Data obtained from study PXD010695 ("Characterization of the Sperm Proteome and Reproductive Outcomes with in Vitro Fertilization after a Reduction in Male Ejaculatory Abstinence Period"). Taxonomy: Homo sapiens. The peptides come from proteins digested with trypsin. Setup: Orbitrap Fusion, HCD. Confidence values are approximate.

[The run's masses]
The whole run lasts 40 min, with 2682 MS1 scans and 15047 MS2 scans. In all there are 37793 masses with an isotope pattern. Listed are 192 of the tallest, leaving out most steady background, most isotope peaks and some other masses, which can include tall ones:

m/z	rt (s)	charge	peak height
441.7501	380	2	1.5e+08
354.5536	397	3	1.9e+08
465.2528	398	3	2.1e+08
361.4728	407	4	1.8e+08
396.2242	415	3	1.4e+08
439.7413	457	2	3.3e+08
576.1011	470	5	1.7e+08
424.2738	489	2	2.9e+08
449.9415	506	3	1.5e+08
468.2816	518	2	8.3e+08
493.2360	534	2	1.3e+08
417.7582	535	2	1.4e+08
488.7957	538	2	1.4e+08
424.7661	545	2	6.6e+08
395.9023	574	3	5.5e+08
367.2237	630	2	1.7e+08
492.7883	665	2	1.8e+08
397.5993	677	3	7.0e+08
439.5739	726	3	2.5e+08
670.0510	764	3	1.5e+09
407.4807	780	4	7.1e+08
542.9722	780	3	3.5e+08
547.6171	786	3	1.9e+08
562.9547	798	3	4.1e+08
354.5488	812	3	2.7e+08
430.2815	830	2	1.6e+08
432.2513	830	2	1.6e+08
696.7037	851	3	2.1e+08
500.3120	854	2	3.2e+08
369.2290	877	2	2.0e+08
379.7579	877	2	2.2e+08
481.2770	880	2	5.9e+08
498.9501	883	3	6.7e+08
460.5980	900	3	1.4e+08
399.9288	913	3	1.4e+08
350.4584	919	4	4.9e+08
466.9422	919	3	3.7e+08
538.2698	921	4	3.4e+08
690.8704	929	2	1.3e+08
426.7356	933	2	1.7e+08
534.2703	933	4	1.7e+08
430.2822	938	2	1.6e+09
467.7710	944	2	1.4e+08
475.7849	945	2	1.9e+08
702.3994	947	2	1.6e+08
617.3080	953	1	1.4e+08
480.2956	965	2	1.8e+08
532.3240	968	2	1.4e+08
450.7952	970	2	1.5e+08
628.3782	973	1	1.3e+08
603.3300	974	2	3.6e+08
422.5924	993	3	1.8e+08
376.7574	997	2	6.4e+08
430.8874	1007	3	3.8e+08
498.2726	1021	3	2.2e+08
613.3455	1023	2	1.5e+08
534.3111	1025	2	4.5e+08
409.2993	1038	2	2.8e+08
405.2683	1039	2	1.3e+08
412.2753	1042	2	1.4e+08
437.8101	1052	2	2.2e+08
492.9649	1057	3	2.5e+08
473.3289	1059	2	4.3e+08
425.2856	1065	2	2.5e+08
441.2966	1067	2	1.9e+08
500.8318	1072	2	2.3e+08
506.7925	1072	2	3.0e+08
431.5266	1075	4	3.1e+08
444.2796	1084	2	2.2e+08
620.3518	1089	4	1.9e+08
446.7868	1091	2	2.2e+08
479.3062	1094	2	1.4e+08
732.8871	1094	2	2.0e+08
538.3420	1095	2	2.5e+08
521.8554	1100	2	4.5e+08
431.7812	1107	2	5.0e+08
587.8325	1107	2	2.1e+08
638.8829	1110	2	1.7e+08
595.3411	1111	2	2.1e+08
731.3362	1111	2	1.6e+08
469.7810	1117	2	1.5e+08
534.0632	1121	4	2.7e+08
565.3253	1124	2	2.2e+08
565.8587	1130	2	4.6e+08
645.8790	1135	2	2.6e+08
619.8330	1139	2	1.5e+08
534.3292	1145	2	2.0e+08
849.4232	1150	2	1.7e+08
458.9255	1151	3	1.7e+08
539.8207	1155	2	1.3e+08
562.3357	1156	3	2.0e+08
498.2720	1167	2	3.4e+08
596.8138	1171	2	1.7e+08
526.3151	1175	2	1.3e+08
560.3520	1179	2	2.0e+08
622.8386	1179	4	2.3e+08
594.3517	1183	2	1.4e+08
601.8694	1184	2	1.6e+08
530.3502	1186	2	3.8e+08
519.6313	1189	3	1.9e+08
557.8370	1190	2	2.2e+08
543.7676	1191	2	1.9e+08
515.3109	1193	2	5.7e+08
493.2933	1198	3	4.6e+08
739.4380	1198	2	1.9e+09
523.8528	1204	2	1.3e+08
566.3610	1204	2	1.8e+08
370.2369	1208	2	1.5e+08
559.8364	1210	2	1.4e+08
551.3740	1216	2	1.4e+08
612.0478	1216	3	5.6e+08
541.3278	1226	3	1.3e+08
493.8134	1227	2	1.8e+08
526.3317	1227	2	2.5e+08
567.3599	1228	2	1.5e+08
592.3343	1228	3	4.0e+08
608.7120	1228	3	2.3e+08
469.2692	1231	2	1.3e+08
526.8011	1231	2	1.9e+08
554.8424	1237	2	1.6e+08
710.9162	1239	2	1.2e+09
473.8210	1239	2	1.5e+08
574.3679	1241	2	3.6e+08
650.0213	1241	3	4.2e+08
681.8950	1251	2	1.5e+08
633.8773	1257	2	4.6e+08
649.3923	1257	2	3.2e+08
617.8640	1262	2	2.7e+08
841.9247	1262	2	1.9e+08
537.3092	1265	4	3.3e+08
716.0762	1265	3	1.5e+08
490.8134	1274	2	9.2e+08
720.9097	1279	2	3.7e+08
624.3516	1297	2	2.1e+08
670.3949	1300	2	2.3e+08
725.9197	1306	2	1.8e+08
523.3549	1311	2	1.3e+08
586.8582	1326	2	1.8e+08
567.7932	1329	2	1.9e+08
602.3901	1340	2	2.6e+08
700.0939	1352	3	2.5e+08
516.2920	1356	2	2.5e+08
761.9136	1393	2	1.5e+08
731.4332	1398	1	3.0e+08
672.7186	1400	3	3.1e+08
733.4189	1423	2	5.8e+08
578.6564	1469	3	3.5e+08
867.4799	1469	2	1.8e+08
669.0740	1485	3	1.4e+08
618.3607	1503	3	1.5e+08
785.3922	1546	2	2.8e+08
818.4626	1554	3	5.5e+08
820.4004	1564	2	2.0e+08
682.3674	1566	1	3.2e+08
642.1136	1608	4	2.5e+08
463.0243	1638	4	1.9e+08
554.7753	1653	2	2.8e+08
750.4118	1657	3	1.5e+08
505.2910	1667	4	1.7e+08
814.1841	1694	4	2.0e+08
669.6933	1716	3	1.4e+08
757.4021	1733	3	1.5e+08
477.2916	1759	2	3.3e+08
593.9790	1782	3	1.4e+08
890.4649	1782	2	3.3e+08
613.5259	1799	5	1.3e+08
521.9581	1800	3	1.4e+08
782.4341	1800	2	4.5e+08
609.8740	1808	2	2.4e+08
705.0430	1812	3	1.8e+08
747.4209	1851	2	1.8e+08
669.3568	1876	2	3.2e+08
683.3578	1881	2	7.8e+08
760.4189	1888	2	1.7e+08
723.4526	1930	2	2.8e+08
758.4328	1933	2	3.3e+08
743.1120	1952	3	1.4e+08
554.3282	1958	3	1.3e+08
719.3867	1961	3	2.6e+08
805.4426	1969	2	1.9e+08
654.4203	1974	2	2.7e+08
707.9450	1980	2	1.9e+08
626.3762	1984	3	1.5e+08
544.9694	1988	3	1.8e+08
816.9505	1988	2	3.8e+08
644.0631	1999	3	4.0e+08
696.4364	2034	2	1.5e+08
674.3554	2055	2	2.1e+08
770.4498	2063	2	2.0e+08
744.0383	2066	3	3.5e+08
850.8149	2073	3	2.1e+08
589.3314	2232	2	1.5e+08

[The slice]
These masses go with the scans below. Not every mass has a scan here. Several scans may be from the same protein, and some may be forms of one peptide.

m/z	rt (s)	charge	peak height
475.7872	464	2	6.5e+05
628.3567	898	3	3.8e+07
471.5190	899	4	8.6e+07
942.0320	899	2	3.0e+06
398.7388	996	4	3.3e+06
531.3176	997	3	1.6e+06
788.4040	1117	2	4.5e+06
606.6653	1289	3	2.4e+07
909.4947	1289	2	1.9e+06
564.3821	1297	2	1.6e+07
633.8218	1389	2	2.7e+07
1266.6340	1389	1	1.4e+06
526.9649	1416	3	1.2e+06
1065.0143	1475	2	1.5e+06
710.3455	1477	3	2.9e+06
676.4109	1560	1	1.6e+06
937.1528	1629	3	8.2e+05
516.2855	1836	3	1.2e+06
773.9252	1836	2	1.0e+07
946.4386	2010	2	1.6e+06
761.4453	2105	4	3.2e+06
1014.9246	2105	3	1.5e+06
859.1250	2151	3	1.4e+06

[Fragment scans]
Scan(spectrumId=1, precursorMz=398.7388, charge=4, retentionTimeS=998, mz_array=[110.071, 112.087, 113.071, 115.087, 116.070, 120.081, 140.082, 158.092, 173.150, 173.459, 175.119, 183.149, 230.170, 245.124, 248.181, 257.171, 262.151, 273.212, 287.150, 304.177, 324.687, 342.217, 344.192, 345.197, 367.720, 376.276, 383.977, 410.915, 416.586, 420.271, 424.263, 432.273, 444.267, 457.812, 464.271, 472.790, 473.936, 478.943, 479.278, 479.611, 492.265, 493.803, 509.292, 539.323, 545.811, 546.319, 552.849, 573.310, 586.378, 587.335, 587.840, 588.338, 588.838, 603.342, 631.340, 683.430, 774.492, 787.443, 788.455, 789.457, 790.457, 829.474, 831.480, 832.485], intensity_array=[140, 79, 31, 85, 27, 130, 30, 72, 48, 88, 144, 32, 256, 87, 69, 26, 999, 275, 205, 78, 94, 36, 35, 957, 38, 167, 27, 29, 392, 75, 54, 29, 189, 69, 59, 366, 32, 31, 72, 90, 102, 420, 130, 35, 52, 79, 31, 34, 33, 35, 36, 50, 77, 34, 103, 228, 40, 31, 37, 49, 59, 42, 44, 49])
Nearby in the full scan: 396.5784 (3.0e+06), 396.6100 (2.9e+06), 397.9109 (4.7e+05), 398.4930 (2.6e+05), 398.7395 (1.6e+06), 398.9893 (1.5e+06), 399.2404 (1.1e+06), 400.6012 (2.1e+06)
Proposed peptides:
* [TMT6plex]-DFRPLK[TMT6plex]DSR, probability 0.99
Source protein: Cell adhesion molecule 1 (CADM1, Q9BY67)
Annotation: y2 (262.151), b1 (345.197), y8+++ (416.586), y6++ (472.790), cleaved tag (230.170), internal PLK[TMT6plex]D (683.430), b7+++ (444.267), y1 (175.119), Imm-F (120.081), b3-NH3 (631.340), b2 (492.265), b3++ (324.687), y2-NH3 (245.124), Imm-R-NH3 (112.087), internal FR (304.177), y1-NH3 (158.092), a2 (464.271), y5++ (424.263), y4++ (367.720), internal LK[TMT6plex]D (586.378)

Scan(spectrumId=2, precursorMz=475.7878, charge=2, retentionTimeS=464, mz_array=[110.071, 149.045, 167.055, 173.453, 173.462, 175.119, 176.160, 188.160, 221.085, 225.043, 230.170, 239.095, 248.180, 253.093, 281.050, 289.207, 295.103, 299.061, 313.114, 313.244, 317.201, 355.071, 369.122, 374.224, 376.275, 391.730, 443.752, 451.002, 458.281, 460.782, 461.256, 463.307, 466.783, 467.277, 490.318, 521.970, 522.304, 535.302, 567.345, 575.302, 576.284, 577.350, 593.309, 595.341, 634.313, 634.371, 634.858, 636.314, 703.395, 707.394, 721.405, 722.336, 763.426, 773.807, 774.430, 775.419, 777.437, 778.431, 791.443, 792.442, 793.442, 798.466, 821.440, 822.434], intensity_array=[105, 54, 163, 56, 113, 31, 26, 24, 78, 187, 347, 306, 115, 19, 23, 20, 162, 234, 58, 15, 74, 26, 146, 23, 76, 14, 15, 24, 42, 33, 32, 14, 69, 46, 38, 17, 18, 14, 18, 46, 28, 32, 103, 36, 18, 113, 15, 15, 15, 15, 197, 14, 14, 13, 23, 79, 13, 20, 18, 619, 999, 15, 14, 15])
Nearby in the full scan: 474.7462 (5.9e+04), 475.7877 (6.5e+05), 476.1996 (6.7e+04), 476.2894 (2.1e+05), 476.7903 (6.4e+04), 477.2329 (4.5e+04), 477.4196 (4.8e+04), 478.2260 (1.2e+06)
Proposed peptides:
* [TMT6plex]-SGFLAAR, probability 0.90
Source protein: Nucleolar protein 6 (NOL6, Q9H6R4)
Annotation: cleaved tag (230.170), b4 (634.371), b1 (317.201), precursor-H2O++ (466.783), precursor-NH3++ (467.277), y5 (577.350), y1 (175.119), b2 (374.224), a1 (289.207)

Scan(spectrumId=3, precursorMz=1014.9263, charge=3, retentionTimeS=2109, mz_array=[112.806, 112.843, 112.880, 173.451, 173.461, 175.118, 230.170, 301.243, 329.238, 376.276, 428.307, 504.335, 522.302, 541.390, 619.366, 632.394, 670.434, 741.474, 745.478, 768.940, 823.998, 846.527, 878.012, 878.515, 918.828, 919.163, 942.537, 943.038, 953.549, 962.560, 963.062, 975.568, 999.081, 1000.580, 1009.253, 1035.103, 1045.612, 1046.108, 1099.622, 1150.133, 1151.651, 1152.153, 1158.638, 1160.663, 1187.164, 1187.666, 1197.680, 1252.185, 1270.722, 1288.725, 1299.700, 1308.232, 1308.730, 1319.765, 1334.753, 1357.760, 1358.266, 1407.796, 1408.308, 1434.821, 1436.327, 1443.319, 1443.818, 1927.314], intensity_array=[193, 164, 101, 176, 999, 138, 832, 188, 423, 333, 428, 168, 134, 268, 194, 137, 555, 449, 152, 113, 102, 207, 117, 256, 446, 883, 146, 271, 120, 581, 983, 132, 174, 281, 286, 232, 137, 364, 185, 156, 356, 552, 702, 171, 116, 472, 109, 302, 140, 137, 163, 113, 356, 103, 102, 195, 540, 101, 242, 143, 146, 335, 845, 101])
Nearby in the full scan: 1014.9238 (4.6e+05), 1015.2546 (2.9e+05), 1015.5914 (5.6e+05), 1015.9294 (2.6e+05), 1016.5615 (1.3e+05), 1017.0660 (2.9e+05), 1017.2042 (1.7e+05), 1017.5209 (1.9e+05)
Proposed peptides:
* [TMT6plex]-VVLEAPDETTLK[TMT6plex]ELAETLQQK[TMT6plex], probability 0.99
Source protein: Putative peptidyl-tRNA hydrolase PTRHD1 (PTRHD1, Q6GMV3)
Annotation: cleaved tag (230.170), b4 (670.434), y16++ isotope (1152.153), y20++ isotope (1358.266), b5 (741.474), b2 (428.307), b1 (329.238), y16++ (1151.651), y1 (376.276), precursor-NH3+++ (1009.253), b13++ isotope (943.038), b3 (541.390), y5 (846.527), y20++ (1357.760), a1 (301.243), b14++ (999.081), y2 (504.335), y4 (745.478), b13++ (942.537), y9-H2O (1270.722), y9 (1288.725), y14++ (1045.612), y3 (632.394), y6 (975.568), b7 (953.549), b12++ (878.012), y17++ (1187.164), y19++ (1308.232), b18-NH3++ (1197.680)

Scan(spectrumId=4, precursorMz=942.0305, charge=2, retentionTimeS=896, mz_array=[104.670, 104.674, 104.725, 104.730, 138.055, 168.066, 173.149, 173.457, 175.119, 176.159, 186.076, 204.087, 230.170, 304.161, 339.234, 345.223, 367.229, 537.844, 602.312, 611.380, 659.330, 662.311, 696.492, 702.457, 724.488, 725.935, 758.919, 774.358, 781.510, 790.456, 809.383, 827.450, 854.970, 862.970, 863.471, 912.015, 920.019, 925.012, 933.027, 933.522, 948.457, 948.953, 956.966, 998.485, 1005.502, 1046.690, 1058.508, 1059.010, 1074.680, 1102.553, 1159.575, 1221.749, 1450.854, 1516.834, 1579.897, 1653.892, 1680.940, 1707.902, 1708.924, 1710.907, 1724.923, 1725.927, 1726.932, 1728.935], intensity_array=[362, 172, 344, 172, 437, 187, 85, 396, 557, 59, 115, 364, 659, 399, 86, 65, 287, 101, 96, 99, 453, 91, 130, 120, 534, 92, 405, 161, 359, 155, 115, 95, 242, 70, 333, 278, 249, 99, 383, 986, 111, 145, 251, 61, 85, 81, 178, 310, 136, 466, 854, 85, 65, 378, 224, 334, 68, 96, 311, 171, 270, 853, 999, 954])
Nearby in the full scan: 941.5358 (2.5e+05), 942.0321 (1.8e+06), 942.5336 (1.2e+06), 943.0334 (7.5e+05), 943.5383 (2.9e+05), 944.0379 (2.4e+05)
Proposed peptides:
* [TMT6plex]-HK[TMT6plex]GPPVFTQEER, probability 0.99
Source protein: Ethanolamine-phosphate cytidylyltransferase (PCYT2, Q99447)
Annotation: precursor-NH3++ (933.522), y10 (1159.575), cleaved tag (230.170), y1 (175.119), b2 (724.488), y9 (1102.553), y11++ (758.919), y2 (304.161), precursor-H2O++ (933.027), y11 (1516.834), b3 (781.510), b1 (367.229), b11++ (854.970), b10 (1579.897), b10++ (790.456), b6 (1074.680), a2 (696.492), y6 (809.383), b6++ (537.844), b7++ (611.380), b9++ (725.935), y5 (662.311), a1 (339.234), y8 (1005.502), b7 (1221.749), a6 (1046.690), b9 (1450.854)

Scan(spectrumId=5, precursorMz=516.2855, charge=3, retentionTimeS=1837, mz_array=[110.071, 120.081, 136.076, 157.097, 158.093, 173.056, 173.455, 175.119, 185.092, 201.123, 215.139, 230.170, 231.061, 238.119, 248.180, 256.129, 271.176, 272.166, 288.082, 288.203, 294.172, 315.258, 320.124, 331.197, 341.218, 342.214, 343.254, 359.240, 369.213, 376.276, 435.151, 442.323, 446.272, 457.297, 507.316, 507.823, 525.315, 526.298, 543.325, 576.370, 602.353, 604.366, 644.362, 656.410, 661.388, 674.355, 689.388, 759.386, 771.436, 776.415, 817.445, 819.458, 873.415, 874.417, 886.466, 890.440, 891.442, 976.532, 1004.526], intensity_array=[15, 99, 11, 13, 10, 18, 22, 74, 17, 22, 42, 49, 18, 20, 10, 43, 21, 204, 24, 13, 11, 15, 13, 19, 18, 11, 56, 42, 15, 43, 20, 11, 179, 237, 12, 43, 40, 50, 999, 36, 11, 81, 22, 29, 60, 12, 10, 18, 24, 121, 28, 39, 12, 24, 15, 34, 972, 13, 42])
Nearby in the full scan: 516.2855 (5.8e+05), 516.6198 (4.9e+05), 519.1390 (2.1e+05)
Proposed peptides:
* [TMT6plex]-LNFGDDIPSALR, probability 0.99
Source protein: E3 ubiquitin-protein ligase CHIP (STUB1, Q9UNE7)
Annotation: y5 (543.325), b6 (891.442), b2 (457.297), y5++ (272.166), y4 (446.272), b5 (776.415), Imm-F (120.081), b3 (604.366), y1 (175.119), b4 (661.388), b1 (343.254), y5-NH3 (526.298), cleaved tag (230.170), internal PSA (256.129), b7 (1004.526), y3 (359.240), y5-H2O (525.315), a3 (576.370), y6 (656.410), b6-NH3 (874.417), y7 (771.436), internal GDD (288.082), b4-NH3 (644.362), y2-NH3 (271.176), internal PSA-H2O (238.119), internal FGDD (435.151), internal DD (231.061), b5-NH3 (759.386), internal GD (173.056), internal PS (185.092), y8 (886.466), internal IPSA (369.213), a1 (315.258), y2 (288.203), internal PS-CO (157.097), internal FGD (320.124), a7 (976.532), y3-NH3 (342.214), y1-NH3 (158.093)

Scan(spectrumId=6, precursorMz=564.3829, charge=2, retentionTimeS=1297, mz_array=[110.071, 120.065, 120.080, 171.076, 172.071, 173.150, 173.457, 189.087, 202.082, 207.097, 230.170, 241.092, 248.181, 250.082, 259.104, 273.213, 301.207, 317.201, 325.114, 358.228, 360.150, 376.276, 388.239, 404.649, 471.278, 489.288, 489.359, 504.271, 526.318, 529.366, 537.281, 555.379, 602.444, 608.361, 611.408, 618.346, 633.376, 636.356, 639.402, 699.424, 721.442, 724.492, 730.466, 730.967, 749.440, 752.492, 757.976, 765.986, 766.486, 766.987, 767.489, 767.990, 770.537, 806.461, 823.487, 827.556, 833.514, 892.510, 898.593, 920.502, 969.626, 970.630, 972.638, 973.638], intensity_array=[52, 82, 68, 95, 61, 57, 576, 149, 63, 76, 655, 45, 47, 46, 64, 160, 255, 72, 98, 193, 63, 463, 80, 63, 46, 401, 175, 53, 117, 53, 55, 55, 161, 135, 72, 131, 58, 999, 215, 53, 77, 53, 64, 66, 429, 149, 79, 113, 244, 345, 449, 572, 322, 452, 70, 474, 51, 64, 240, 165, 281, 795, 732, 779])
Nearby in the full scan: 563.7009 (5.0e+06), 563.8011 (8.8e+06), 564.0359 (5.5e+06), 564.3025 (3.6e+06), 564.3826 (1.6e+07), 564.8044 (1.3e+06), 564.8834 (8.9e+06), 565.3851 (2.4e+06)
Proposed peptides:
* [TMT6plex]-AGPALLK[TMT6plex], probability 0.99
Source protein: F-box/WD repeat-containing protein 9 (FBXW9, Q5XUX1)
Annotation: cleaved tag (230.170), y6 (827.556), y1 (376.276), y5 (770.537), b1 (301.207), b5 (639.402), b2 (358.228), y2 (489.359), y3 (602.444), a1 (273.213), b6 (752.492), b4 (526.318), a5 (611.408), precursor-H2O++ (555.379), a6 (724.492)

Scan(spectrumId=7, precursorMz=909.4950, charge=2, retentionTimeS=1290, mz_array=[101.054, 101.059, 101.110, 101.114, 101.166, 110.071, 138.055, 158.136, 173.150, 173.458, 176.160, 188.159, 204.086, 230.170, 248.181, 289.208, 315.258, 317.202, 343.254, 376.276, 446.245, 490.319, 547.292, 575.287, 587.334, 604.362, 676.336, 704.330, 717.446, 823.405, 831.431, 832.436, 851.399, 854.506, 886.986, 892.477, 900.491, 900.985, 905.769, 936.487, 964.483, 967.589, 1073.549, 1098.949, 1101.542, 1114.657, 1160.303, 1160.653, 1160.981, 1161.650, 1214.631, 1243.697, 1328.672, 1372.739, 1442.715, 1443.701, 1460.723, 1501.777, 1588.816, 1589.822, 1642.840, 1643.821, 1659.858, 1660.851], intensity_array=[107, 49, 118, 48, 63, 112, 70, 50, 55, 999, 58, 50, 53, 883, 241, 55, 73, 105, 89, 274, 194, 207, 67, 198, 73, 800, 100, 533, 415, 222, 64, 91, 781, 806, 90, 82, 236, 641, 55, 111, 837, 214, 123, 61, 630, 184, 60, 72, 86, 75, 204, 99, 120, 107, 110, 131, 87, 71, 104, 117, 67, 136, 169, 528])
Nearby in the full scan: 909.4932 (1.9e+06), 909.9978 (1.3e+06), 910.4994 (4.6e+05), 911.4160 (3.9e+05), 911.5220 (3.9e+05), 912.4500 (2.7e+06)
Proposed peptides:
* [TMT6plex]-SEEEFIHINNK[TMT6plex], probability 0.99
Source protein: Lysine--tRNA ligase (KARS1, Q15046)
Annotation: cleaved tag (230.170), b6 (964.483), y5 (854.506), y3 (604.362), b5 (851.399), precursor-NH3++ (900.985), b7 (1101.542), b4 (704.330), y4 (717.446), y1 (376.276), precursor-H2O++ (900.491), a5 (823.405), y6 (967.589), y2 (490.319), b8 (1214.631), b3 (575.287), b2 (446.245), y7 (1114.657), a7 (1073.549), b9 (1328.672), Imm-H (110.071), a6 (936.487), b10 (1442.715), y9 (1372.739), b1 (317.202), a4 (676.336), y8 (1243.697), y3-NH3 (587.334), y10 (1501.777), a3 (547.292), a1 (289.208)

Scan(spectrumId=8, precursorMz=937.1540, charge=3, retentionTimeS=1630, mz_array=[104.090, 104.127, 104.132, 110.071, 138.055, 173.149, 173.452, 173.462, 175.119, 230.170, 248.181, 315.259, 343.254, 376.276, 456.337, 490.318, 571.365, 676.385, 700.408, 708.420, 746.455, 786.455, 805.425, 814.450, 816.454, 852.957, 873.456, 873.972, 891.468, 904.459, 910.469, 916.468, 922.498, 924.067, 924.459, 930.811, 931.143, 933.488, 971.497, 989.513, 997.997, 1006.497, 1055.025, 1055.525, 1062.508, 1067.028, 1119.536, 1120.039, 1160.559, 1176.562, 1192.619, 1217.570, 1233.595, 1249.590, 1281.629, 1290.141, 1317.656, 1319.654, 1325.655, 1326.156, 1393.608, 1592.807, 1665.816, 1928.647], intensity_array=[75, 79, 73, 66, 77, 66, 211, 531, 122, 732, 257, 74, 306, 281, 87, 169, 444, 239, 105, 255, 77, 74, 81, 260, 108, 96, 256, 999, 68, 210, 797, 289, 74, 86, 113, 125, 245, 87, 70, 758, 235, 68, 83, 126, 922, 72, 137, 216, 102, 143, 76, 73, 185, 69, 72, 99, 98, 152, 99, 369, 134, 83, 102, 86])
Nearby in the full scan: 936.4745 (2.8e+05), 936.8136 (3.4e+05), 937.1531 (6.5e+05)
Proposed peptides: no peptide assigned

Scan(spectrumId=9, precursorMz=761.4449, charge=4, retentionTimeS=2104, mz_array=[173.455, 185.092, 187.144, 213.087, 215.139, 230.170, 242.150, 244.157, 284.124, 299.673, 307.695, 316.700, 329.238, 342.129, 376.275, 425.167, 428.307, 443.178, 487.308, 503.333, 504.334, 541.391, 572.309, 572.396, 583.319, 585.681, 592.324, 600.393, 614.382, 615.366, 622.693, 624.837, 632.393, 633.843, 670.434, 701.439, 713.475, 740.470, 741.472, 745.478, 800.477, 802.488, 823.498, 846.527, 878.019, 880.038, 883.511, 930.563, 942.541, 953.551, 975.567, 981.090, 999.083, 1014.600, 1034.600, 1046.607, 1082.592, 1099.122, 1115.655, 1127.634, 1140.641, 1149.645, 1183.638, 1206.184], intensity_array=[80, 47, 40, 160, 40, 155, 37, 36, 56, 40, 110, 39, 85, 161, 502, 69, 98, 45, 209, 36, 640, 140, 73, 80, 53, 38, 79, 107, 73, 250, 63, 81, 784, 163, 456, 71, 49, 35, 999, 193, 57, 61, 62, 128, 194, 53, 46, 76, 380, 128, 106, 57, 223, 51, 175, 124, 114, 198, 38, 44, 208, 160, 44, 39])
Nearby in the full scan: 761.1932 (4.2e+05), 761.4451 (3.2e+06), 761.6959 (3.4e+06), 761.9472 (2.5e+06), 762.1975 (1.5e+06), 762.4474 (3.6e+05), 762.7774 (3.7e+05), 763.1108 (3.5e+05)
The same neutral mass as scan 3, in a different charge state and at about the same time. The peaks in common include that scan's b13++, b14++, y1, y2, y3, y4, y5 and y6.
Proposed peptides:
* [TMT6plex]-VVLEAPDETTLK[TMT6plex]ELAETLQQK[TMT6plex], probability 0.99
Source protein: Putative peptidyl-tRNA hydrolase PTRHD1 (PTRHD1, Q6GMV3)
Annotation: b5 (741.472), y3 (632.393), y2 (504.334), y1 (376.275), b4 (670.434), b13++ (942.541), y3-NH3 (615.366), b14++ (999.083), y2-NH3 (487.308), b17-H2O++ (1140.641), b16++ (1099.122), b12++ (878.019), y4 (745.478), b15++ (1034.600), internal PDE (342.129), internal PD (213.087), b17++ (1149.645), cleaved tag (230.170), b3 (541.391), b7 (953.551), y5 (846.527), y7 (1046.607), b8 (1082.592), internal LK[TMT6plex]E (600.393), y6 (975.567), b2 (428.307), b1 (329.238), internal TLK[TMT6plex] (572.396), y12++ (930.563), y3-H2O (614.382), internal TLK[TMT6plex]E (701.439), y10++ (823.498), y13++ (981.090), internal APD (284.124), y11++ (880.038), a5 (713.475), internal PD-CO (185.092), internal PDET (443.178), b9 (1183.638), internal TL-CO (187.144), internal TL (215.139), y3++ (316.700), b18++ (1206.184), internal LQ (242.150), y2-NH3++ (244.157)

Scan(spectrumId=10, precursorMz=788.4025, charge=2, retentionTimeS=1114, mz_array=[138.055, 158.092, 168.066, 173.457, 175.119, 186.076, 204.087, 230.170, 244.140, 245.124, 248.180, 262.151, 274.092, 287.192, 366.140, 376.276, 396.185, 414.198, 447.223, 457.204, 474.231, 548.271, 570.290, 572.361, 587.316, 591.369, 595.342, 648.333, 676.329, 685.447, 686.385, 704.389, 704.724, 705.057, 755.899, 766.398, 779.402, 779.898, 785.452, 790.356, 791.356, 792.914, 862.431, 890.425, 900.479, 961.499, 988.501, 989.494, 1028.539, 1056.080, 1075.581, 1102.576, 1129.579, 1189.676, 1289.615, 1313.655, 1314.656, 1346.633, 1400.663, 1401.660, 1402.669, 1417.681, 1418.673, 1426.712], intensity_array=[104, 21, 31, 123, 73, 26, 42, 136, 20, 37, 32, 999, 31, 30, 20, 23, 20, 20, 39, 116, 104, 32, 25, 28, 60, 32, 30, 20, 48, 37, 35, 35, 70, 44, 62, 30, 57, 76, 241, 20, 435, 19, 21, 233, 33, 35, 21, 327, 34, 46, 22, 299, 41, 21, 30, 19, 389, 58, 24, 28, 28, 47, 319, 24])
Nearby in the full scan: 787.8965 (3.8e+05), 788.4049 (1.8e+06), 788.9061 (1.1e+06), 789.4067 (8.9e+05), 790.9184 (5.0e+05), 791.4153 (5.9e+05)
Proposed peptides:
* [TMT6plex]-GC[Carbamidomethyl]TQDVVLPDSR, probability 0.99
Source protein: Cytochrome P450 4F8 (CYP4F8, P98187)
Annotation: y2 (262.151), b5 (791.356), b10 (1314.656), b7 (989.494), b8 (1102.576), y7 (785.452), b6 (890.425), cleaved tag (230.170), y4-NH3 (457.204), y4 (474.231), precursor-NH3++ (779.898), y1 (175.119), y5 (587.316), precursor-H2O++ (779.402), b4 (676.329), y10 (1129.579), b2 (447.223), y2-NH3 (245.124), y6 (686.385), a7 (961.499), y9 (1028.539), y8 (900.479), b3 (548.271), y11 (1289.615), b1 (287.192), y5-NH3 (570.290), y1-NH3 (158.092), a6 (862.431), y2-H2O (244.140), a4 (648.333)

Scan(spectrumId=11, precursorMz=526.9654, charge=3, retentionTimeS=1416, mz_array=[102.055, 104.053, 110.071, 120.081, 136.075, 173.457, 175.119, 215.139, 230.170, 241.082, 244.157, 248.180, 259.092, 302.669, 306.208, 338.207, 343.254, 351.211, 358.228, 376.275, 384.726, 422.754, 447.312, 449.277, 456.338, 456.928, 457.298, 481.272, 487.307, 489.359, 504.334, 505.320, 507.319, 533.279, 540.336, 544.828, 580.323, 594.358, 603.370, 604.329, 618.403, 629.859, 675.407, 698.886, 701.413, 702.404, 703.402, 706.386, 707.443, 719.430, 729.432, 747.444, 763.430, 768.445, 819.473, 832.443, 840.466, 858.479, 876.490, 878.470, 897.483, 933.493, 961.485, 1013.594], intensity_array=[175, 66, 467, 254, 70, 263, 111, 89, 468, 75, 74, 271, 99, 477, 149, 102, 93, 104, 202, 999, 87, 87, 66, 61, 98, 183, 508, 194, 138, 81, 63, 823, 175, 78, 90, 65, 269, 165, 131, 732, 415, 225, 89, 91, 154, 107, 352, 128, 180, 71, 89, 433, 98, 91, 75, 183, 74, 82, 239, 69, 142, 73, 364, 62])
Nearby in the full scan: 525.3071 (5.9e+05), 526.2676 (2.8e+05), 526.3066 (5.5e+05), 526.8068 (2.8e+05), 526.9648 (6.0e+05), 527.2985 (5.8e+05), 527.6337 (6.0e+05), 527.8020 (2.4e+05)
Proposed peptides:
* [TMT6plex]-INM[Oxidation]VEELEK[TMT6plex], probability 0.99
Source protein: Lysine--tRNA ligase (KARS1, Q15046)
Annotation: y1 (376.275), y2 (505.320), b3 (604.329), b2 (457.298), cleaved tag (230.170), y4 (747.444), y3 (618.403), b6 (961.485), b4 (703.402), y5 (876.490), b5 (832.443), Imm-E (102.055), b6-CH4SO (897.483), y2-H2O (487.307), internal EE (259.092), b1 (343.254), b5-CH4SO (768.445), b3-CH4SO (540.336), y4-H2O (729.432), a4 (675.407), y5-H2O (858.479), internal EE-H2O (241.082), y2-H2O++ (244.157), a6 (933.493), Imm-M (104.053)

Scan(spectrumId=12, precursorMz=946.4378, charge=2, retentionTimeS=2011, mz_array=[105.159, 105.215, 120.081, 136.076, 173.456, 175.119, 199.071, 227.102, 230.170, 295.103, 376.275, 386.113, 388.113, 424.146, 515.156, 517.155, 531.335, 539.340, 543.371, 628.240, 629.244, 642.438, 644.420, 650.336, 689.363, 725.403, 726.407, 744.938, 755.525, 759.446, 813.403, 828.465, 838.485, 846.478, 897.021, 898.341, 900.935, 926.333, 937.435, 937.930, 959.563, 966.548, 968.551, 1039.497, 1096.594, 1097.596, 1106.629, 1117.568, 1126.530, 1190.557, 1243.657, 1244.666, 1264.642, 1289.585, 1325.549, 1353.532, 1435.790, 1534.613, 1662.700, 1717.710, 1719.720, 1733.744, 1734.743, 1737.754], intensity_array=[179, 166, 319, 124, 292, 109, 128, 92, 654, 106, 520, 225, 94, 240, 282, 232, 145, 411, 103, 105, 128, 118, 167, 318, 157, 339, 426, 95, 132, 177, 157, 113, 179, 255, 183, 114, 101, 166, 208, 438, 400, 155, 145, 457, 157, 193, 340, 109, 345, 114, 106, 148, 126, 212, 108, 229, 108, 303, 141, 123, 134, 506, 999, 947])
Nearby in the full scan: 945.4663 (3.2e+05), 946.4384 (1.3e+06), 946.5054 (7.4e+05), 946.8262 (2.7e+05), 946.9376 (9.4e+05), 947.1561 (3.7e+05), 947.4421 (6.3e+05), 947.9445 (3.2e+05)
Proposed peptides: no peptide assigned

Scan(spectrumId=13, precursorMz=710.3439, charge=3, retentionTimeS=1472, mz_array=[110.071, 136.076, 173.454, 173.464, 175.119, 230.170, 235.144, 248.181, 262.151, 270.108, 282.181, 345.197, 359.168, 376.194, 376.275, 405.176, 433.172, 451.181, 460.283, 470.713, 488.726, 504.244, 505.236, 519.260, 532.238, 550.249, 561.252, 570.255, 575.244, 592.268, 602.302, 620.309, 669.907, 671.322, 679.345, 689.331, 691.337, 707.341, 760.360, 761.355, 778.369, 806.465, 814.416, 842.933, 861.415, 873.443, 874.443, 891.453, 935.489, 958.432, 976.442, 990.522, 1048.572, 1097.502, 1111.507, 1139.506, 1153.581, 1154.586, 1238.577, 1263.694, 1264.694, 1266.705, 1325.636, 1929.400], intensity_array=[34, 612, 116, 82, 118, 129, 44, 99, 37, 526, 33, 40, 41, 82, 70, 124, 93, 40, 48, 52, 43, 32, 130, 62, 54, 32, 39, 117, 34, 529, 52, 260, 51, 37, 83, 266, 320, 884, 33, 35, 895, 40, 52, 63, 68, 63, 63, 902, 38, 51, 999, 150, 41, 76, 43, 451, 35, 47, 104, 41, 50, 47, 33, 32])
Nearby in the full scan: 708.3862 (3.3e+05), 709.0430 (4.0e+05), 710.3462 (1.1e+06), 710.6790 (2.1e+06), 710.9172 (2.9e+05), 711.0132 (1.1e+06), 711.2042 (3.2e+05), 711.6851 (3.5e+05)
Proposed peptides:
* [TMT6plex]-DSSTSPGDYVLSVSENSR, probability 0.99
Source protein: Adapter molecule crk (CRK, P46108)
Annotation: b8 (976.442), y8 (891.453), y7 (778.369), b5 (707.341), Imm-Y (136.076), y5 (592.268), internal PGD (270.108), b9 (1139.506), y6 (691.337), b5-H2O (689.331), b4 (620.309), y9 (990.522), y4 (505.236), cleaved tag (230.170), y1 (175.119), b10 (1238.577), internal PGDY (433.172), a5 (679.345), y3 (376.194), b7 (861.415), y8-H2O isotope (874.443), y8-H2O (873.443), b3 (519.260), internal PGDYV (532.238), b4-H2O (602.302), b8-H2O (958.432), y10 isotope (1154.586), a9 (1111.507), y3-NH3 (359.168), b1 (345.197), y2 (262.151), y10 (1153.581), y5-NH3 (575.244), y12 (1325.636), y7-H2O (760.360)

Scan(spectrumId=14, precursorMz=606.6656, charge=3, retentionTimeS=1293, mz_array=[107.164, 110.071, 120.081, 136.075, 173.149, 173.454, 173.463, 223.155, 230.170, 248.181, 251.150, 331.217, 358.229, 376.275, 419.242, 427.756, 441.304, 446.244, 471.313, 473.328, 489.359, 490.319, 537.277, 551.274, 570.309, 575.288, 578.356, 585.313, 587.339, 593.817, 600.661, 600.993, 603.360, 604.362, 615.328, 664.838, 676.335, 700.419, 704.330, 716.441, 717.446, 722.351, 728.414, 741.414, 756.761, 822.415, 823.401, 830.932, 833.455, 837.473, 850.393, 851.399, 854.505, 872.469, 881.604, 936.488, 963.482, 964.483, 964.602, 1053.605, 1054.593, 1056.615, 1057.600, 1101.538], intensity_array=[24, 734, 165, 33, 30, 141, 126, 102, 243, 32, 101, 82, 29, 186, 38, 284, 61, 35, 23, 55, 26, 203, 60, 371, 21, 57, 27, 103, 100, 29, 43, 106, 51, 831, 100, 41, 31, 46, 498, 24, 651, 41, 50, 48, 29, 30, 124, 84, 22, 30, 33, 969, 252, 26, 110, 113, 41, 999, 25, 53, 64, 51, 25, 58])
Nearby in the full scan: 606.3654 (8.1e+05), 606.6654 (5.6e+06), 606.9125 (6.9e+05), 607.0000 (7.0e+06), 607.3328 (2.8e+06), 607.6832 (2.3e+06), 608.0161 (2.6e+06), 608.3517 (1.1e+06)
The same neutral mass as scan 7, at another charge and at about the same time. Recurring here: that scan's b5, b6, b7, y1, y2, y3, y4 and y5.
Proposed peptides:
* [TMT6plex]-SEEEFIHINNK[TMT6plex], probability 0.99
Source protein: Lysine--tRNA ligase (KARS1, Q15046)
Annotation: b6 (964.483), b5 (851.399), y3 (604.362), Imm-H (110.071), y4 (717.446), b4 (704.330), b7++ (551.274), y5++ (427.756), y5 (854.505), cleaved tag (230.170), y2 (490.319), y1 (376.275), Imm-F (120.081), a5 (823.401), a6 (936.488), precursor-NH3+++ (600.993), internal IH-CO (223.155), internal IH (251.150), y3-NH3 (587.339), b7 (1101.538), b3 (575.288), y4-NH3 (700.419), precursor-H2O+++ (600.661), b9++ (664.838), y5-NH3++ (419.242), b2 (446.244), a4 (676.335), y5-NH3 (837.473)

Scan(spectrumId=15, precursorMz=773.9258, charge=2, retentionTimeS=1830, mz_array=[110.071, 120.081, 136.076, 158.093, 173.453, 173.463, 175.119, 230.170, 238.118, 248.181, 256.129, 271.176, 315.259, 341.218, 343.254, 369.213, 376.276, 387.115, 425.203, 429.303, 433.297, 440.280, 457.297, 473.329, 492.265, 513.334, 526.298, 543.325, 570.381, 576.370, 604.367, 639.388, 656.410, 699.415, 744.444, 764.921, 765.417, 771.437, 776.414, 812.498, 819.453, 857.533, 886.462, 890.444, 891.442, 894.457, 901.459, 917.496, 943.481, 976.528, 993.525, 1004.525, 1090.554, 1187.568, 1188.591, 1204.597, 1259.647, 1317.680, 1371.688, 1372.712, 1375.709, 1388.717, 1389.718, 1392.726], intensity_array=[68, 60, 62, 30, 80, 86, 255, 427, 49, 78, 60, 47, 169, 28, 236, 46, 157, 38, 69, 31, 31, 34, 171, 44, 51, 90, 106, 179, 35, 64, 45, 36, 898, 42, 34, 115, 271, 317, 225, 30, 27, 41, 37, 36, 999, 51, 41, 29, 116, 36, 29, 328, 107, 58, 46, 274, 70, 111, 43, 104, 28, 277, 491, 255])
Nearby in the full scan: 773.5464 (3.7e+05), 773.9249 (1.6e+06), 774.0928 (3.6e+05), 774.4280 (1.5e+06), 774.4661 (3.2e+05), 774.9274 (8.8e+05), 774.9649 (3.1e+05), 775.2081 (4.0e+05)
Same neutral mass as scan 5, in a different charge state and at about the same time. The peaks in common include scan 5's b5, b6, b7, y1, y5, y6, y7 and y8.
Proposed peptides:
* [TMT6plex]-LNFGDDIPSALR, probability 0.99
Source protein: E3 ubiquitin-protein ligase CHIP (STUB1, Q9UNE7)
Annotation: b6 (891.442), y6 (656.410), cleaved tag (230.170), b7 (1004.525), y7 (771.437), y11 (1204.597), precursor-NH3++ (765.417), y1 (175.119), b1 (343.254), b5 (776.414), y5 (543.325), b2 (457.297), a1 (315.259), y9 (943.481), precursor-H2O++ (764.921), y10 (1090.554), y5-NH3 (526.298), b10 (1259.647), a3 (576.370), Imm-F (120.081), internal PSA (256.129), y11-NH3 (1187.568), internal PSA-H2O (238.118), y2-NH3 (271.176), internal IPSA (369.213), b3 (604.367), y8 (886.462), y6-NH3 (639.388), a7 (976.528), a2 (429.303), y1-NH3 (158.093)

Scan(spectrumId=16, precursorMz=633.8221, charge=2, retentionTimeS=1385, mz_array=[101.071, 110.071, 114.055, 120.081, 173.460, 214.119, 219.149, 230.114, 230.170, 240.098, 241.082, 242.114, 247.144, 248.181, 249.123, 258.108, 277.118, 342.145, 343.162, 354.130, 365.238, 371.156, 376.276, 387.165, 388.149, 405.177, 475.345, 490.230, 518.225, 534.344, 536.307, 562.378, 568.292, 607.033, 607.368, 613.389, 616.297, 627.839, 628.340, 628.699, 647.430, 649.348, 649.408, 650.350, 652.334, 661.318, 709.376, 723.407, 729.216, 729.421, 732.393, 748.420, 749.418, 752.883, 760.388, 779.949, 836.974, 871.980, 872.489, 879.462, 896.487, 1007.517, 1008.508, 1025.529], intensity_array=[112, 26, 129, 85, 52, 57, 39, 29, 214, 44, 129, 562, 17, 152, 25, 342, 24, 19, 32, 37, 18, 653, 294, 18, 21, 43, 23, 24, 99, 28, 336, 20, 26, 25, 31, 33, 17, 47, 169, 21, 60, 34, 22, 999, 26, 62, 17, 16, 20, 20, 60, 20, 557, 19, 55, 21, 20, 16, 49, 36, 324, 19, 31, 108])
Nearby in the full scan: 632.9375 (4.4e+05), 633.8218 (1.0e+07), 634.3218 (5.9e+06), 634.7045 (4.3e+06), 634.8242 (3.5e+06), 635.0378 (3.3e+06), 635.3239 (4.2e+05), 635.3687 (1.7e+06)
Proposed peptides:
* [Acetyl]-AQEFVNC[Carbamidomethyl]K[TMT6plex], probability 0.99
Source protein: Glutaredoxin-1 (GLRX, P35754)
Annotation: y3 (650.350), b3 (371.156), b2 (242.114), y4 (749.418), internal QE (258.108), y2 (536.307), y5 (896.487), y1 (376.276), cleaved tag (230.170), b1 (114.055), Imm-Q (101.071), y6 (1025.529), b4 (518.225), Imm-F (120.081), y4-NH3 (732.393), a2 (214.119), internal QE-H2O (240.098), internal QEF (405.177), internal FV-CO (219.149), b3-NH3 (354.130), y5-NH3 (879.462), a3 (343.162), y6-NH3 (1008.508), internal QE-CO (230.114), y7-H2O++ (568.292), internal EF-CO (249.123), internal EF (277.118), a4 (490.230), y6-H2O (1007.517), internal QEF-H2O (387.165), internal FV (247.144)

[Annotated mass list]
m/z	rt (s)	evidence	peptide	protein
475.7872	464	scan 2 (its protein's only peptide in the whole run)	[TMT6plex]-SGFLAAR	NOL6 (rests on one peptide)
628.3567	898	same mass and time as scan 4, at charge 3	[TMT6plex]-HK[TMT6plex]GPPVFTQEER	PCYT2
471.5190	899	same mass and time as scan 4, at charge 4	[TMT6plex]-HK[TMT6plex]GPPVFTQEER	PCYT2
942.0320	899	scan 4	[TMT6plex]-HK[TMT6plex]GPPVFTQEER	PCYT2
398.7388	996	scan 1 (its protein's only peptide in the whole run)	[TMT6plex]-DFRPLK[TMT6plex]DSR	CADM1 (rests on one peptide)
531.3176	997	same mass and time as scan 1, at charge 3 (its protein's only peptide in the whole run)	[TMT6plex]-DFRPLK[TMT6plex]DSR	CADM1 (rests on one peptide)
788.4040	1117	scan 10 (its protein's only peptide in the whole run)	[TMT6plex]-GC[Carbamidomethyl]TQDVVLPDSR	CYP4F8 (rests on one peptide)
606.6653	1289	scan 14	[TMT6plex]-SEEEFIHINNK[TMT6plex]	KARS1
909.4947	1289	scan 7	[TMT6plex]-SEEEFIHINNK[TMT6plex]	KARS1
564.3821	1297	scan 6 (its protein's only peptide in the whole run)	[TMT6plex]-AGPALLK[TMT6plex]	FBXW9 (rests on one peptide)
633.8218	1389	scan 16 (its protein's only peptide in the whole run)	[Acetyl]-AQEFVNC[Carbamidomethyl]K[TMT6plex]	GLRX (rests on one peptide)
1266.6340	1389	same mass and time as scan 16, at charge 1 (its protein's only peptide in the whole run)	[Acetyl]-AQEFVNC[Carbamidomethyl]K[TMT6plex]	GLRX (rests on one peptide)
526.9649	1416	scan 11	[TMT6plex]-INM[Oxidation]VEELEK[TMT6plex]	KARS1
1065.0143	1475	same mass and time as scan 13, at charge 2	[TMT6plex]-DSSTSPGDYVLSVSENSR	CRK
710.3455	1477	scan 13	[TMT6plex]-DSSTSPGDYVLSVSENSR	CRK
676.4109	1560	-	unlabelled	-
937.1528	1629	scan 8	unlabelled	-
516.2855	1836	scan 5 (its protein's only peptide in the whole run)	[TMT6plex]-LNFGDDIPSALR	STUB1 (rests on one peptide)
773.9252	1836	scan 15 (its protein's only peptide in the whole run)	[TMT6plex]-LNFGDDIPSALR	STUB1 (rests on one peptide)
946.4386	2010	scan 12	unlabelled	-
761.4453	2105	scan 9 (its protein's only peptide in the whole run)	[TMT6plex]-VVLEAPDETTLK[TMT6plex]ELAETLQQK[TMT6plex]	PTRHD1 (rests on one peptide)
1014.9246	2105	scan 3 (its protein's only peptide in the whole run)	[TMT6plex]-VVLEAPDETTLK[TMT6plex]ELAETLQQK[TMT6plex]	PTRHD1 (rests on one peptide)
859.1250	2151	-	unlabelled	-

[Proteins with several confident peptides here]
- Scans 7, 11 and 14: 2 peptides of Lysine--tRNA ligase (KARS1, Q15046). These scans cover residues 165-175 and 394-402 of its 597 residues.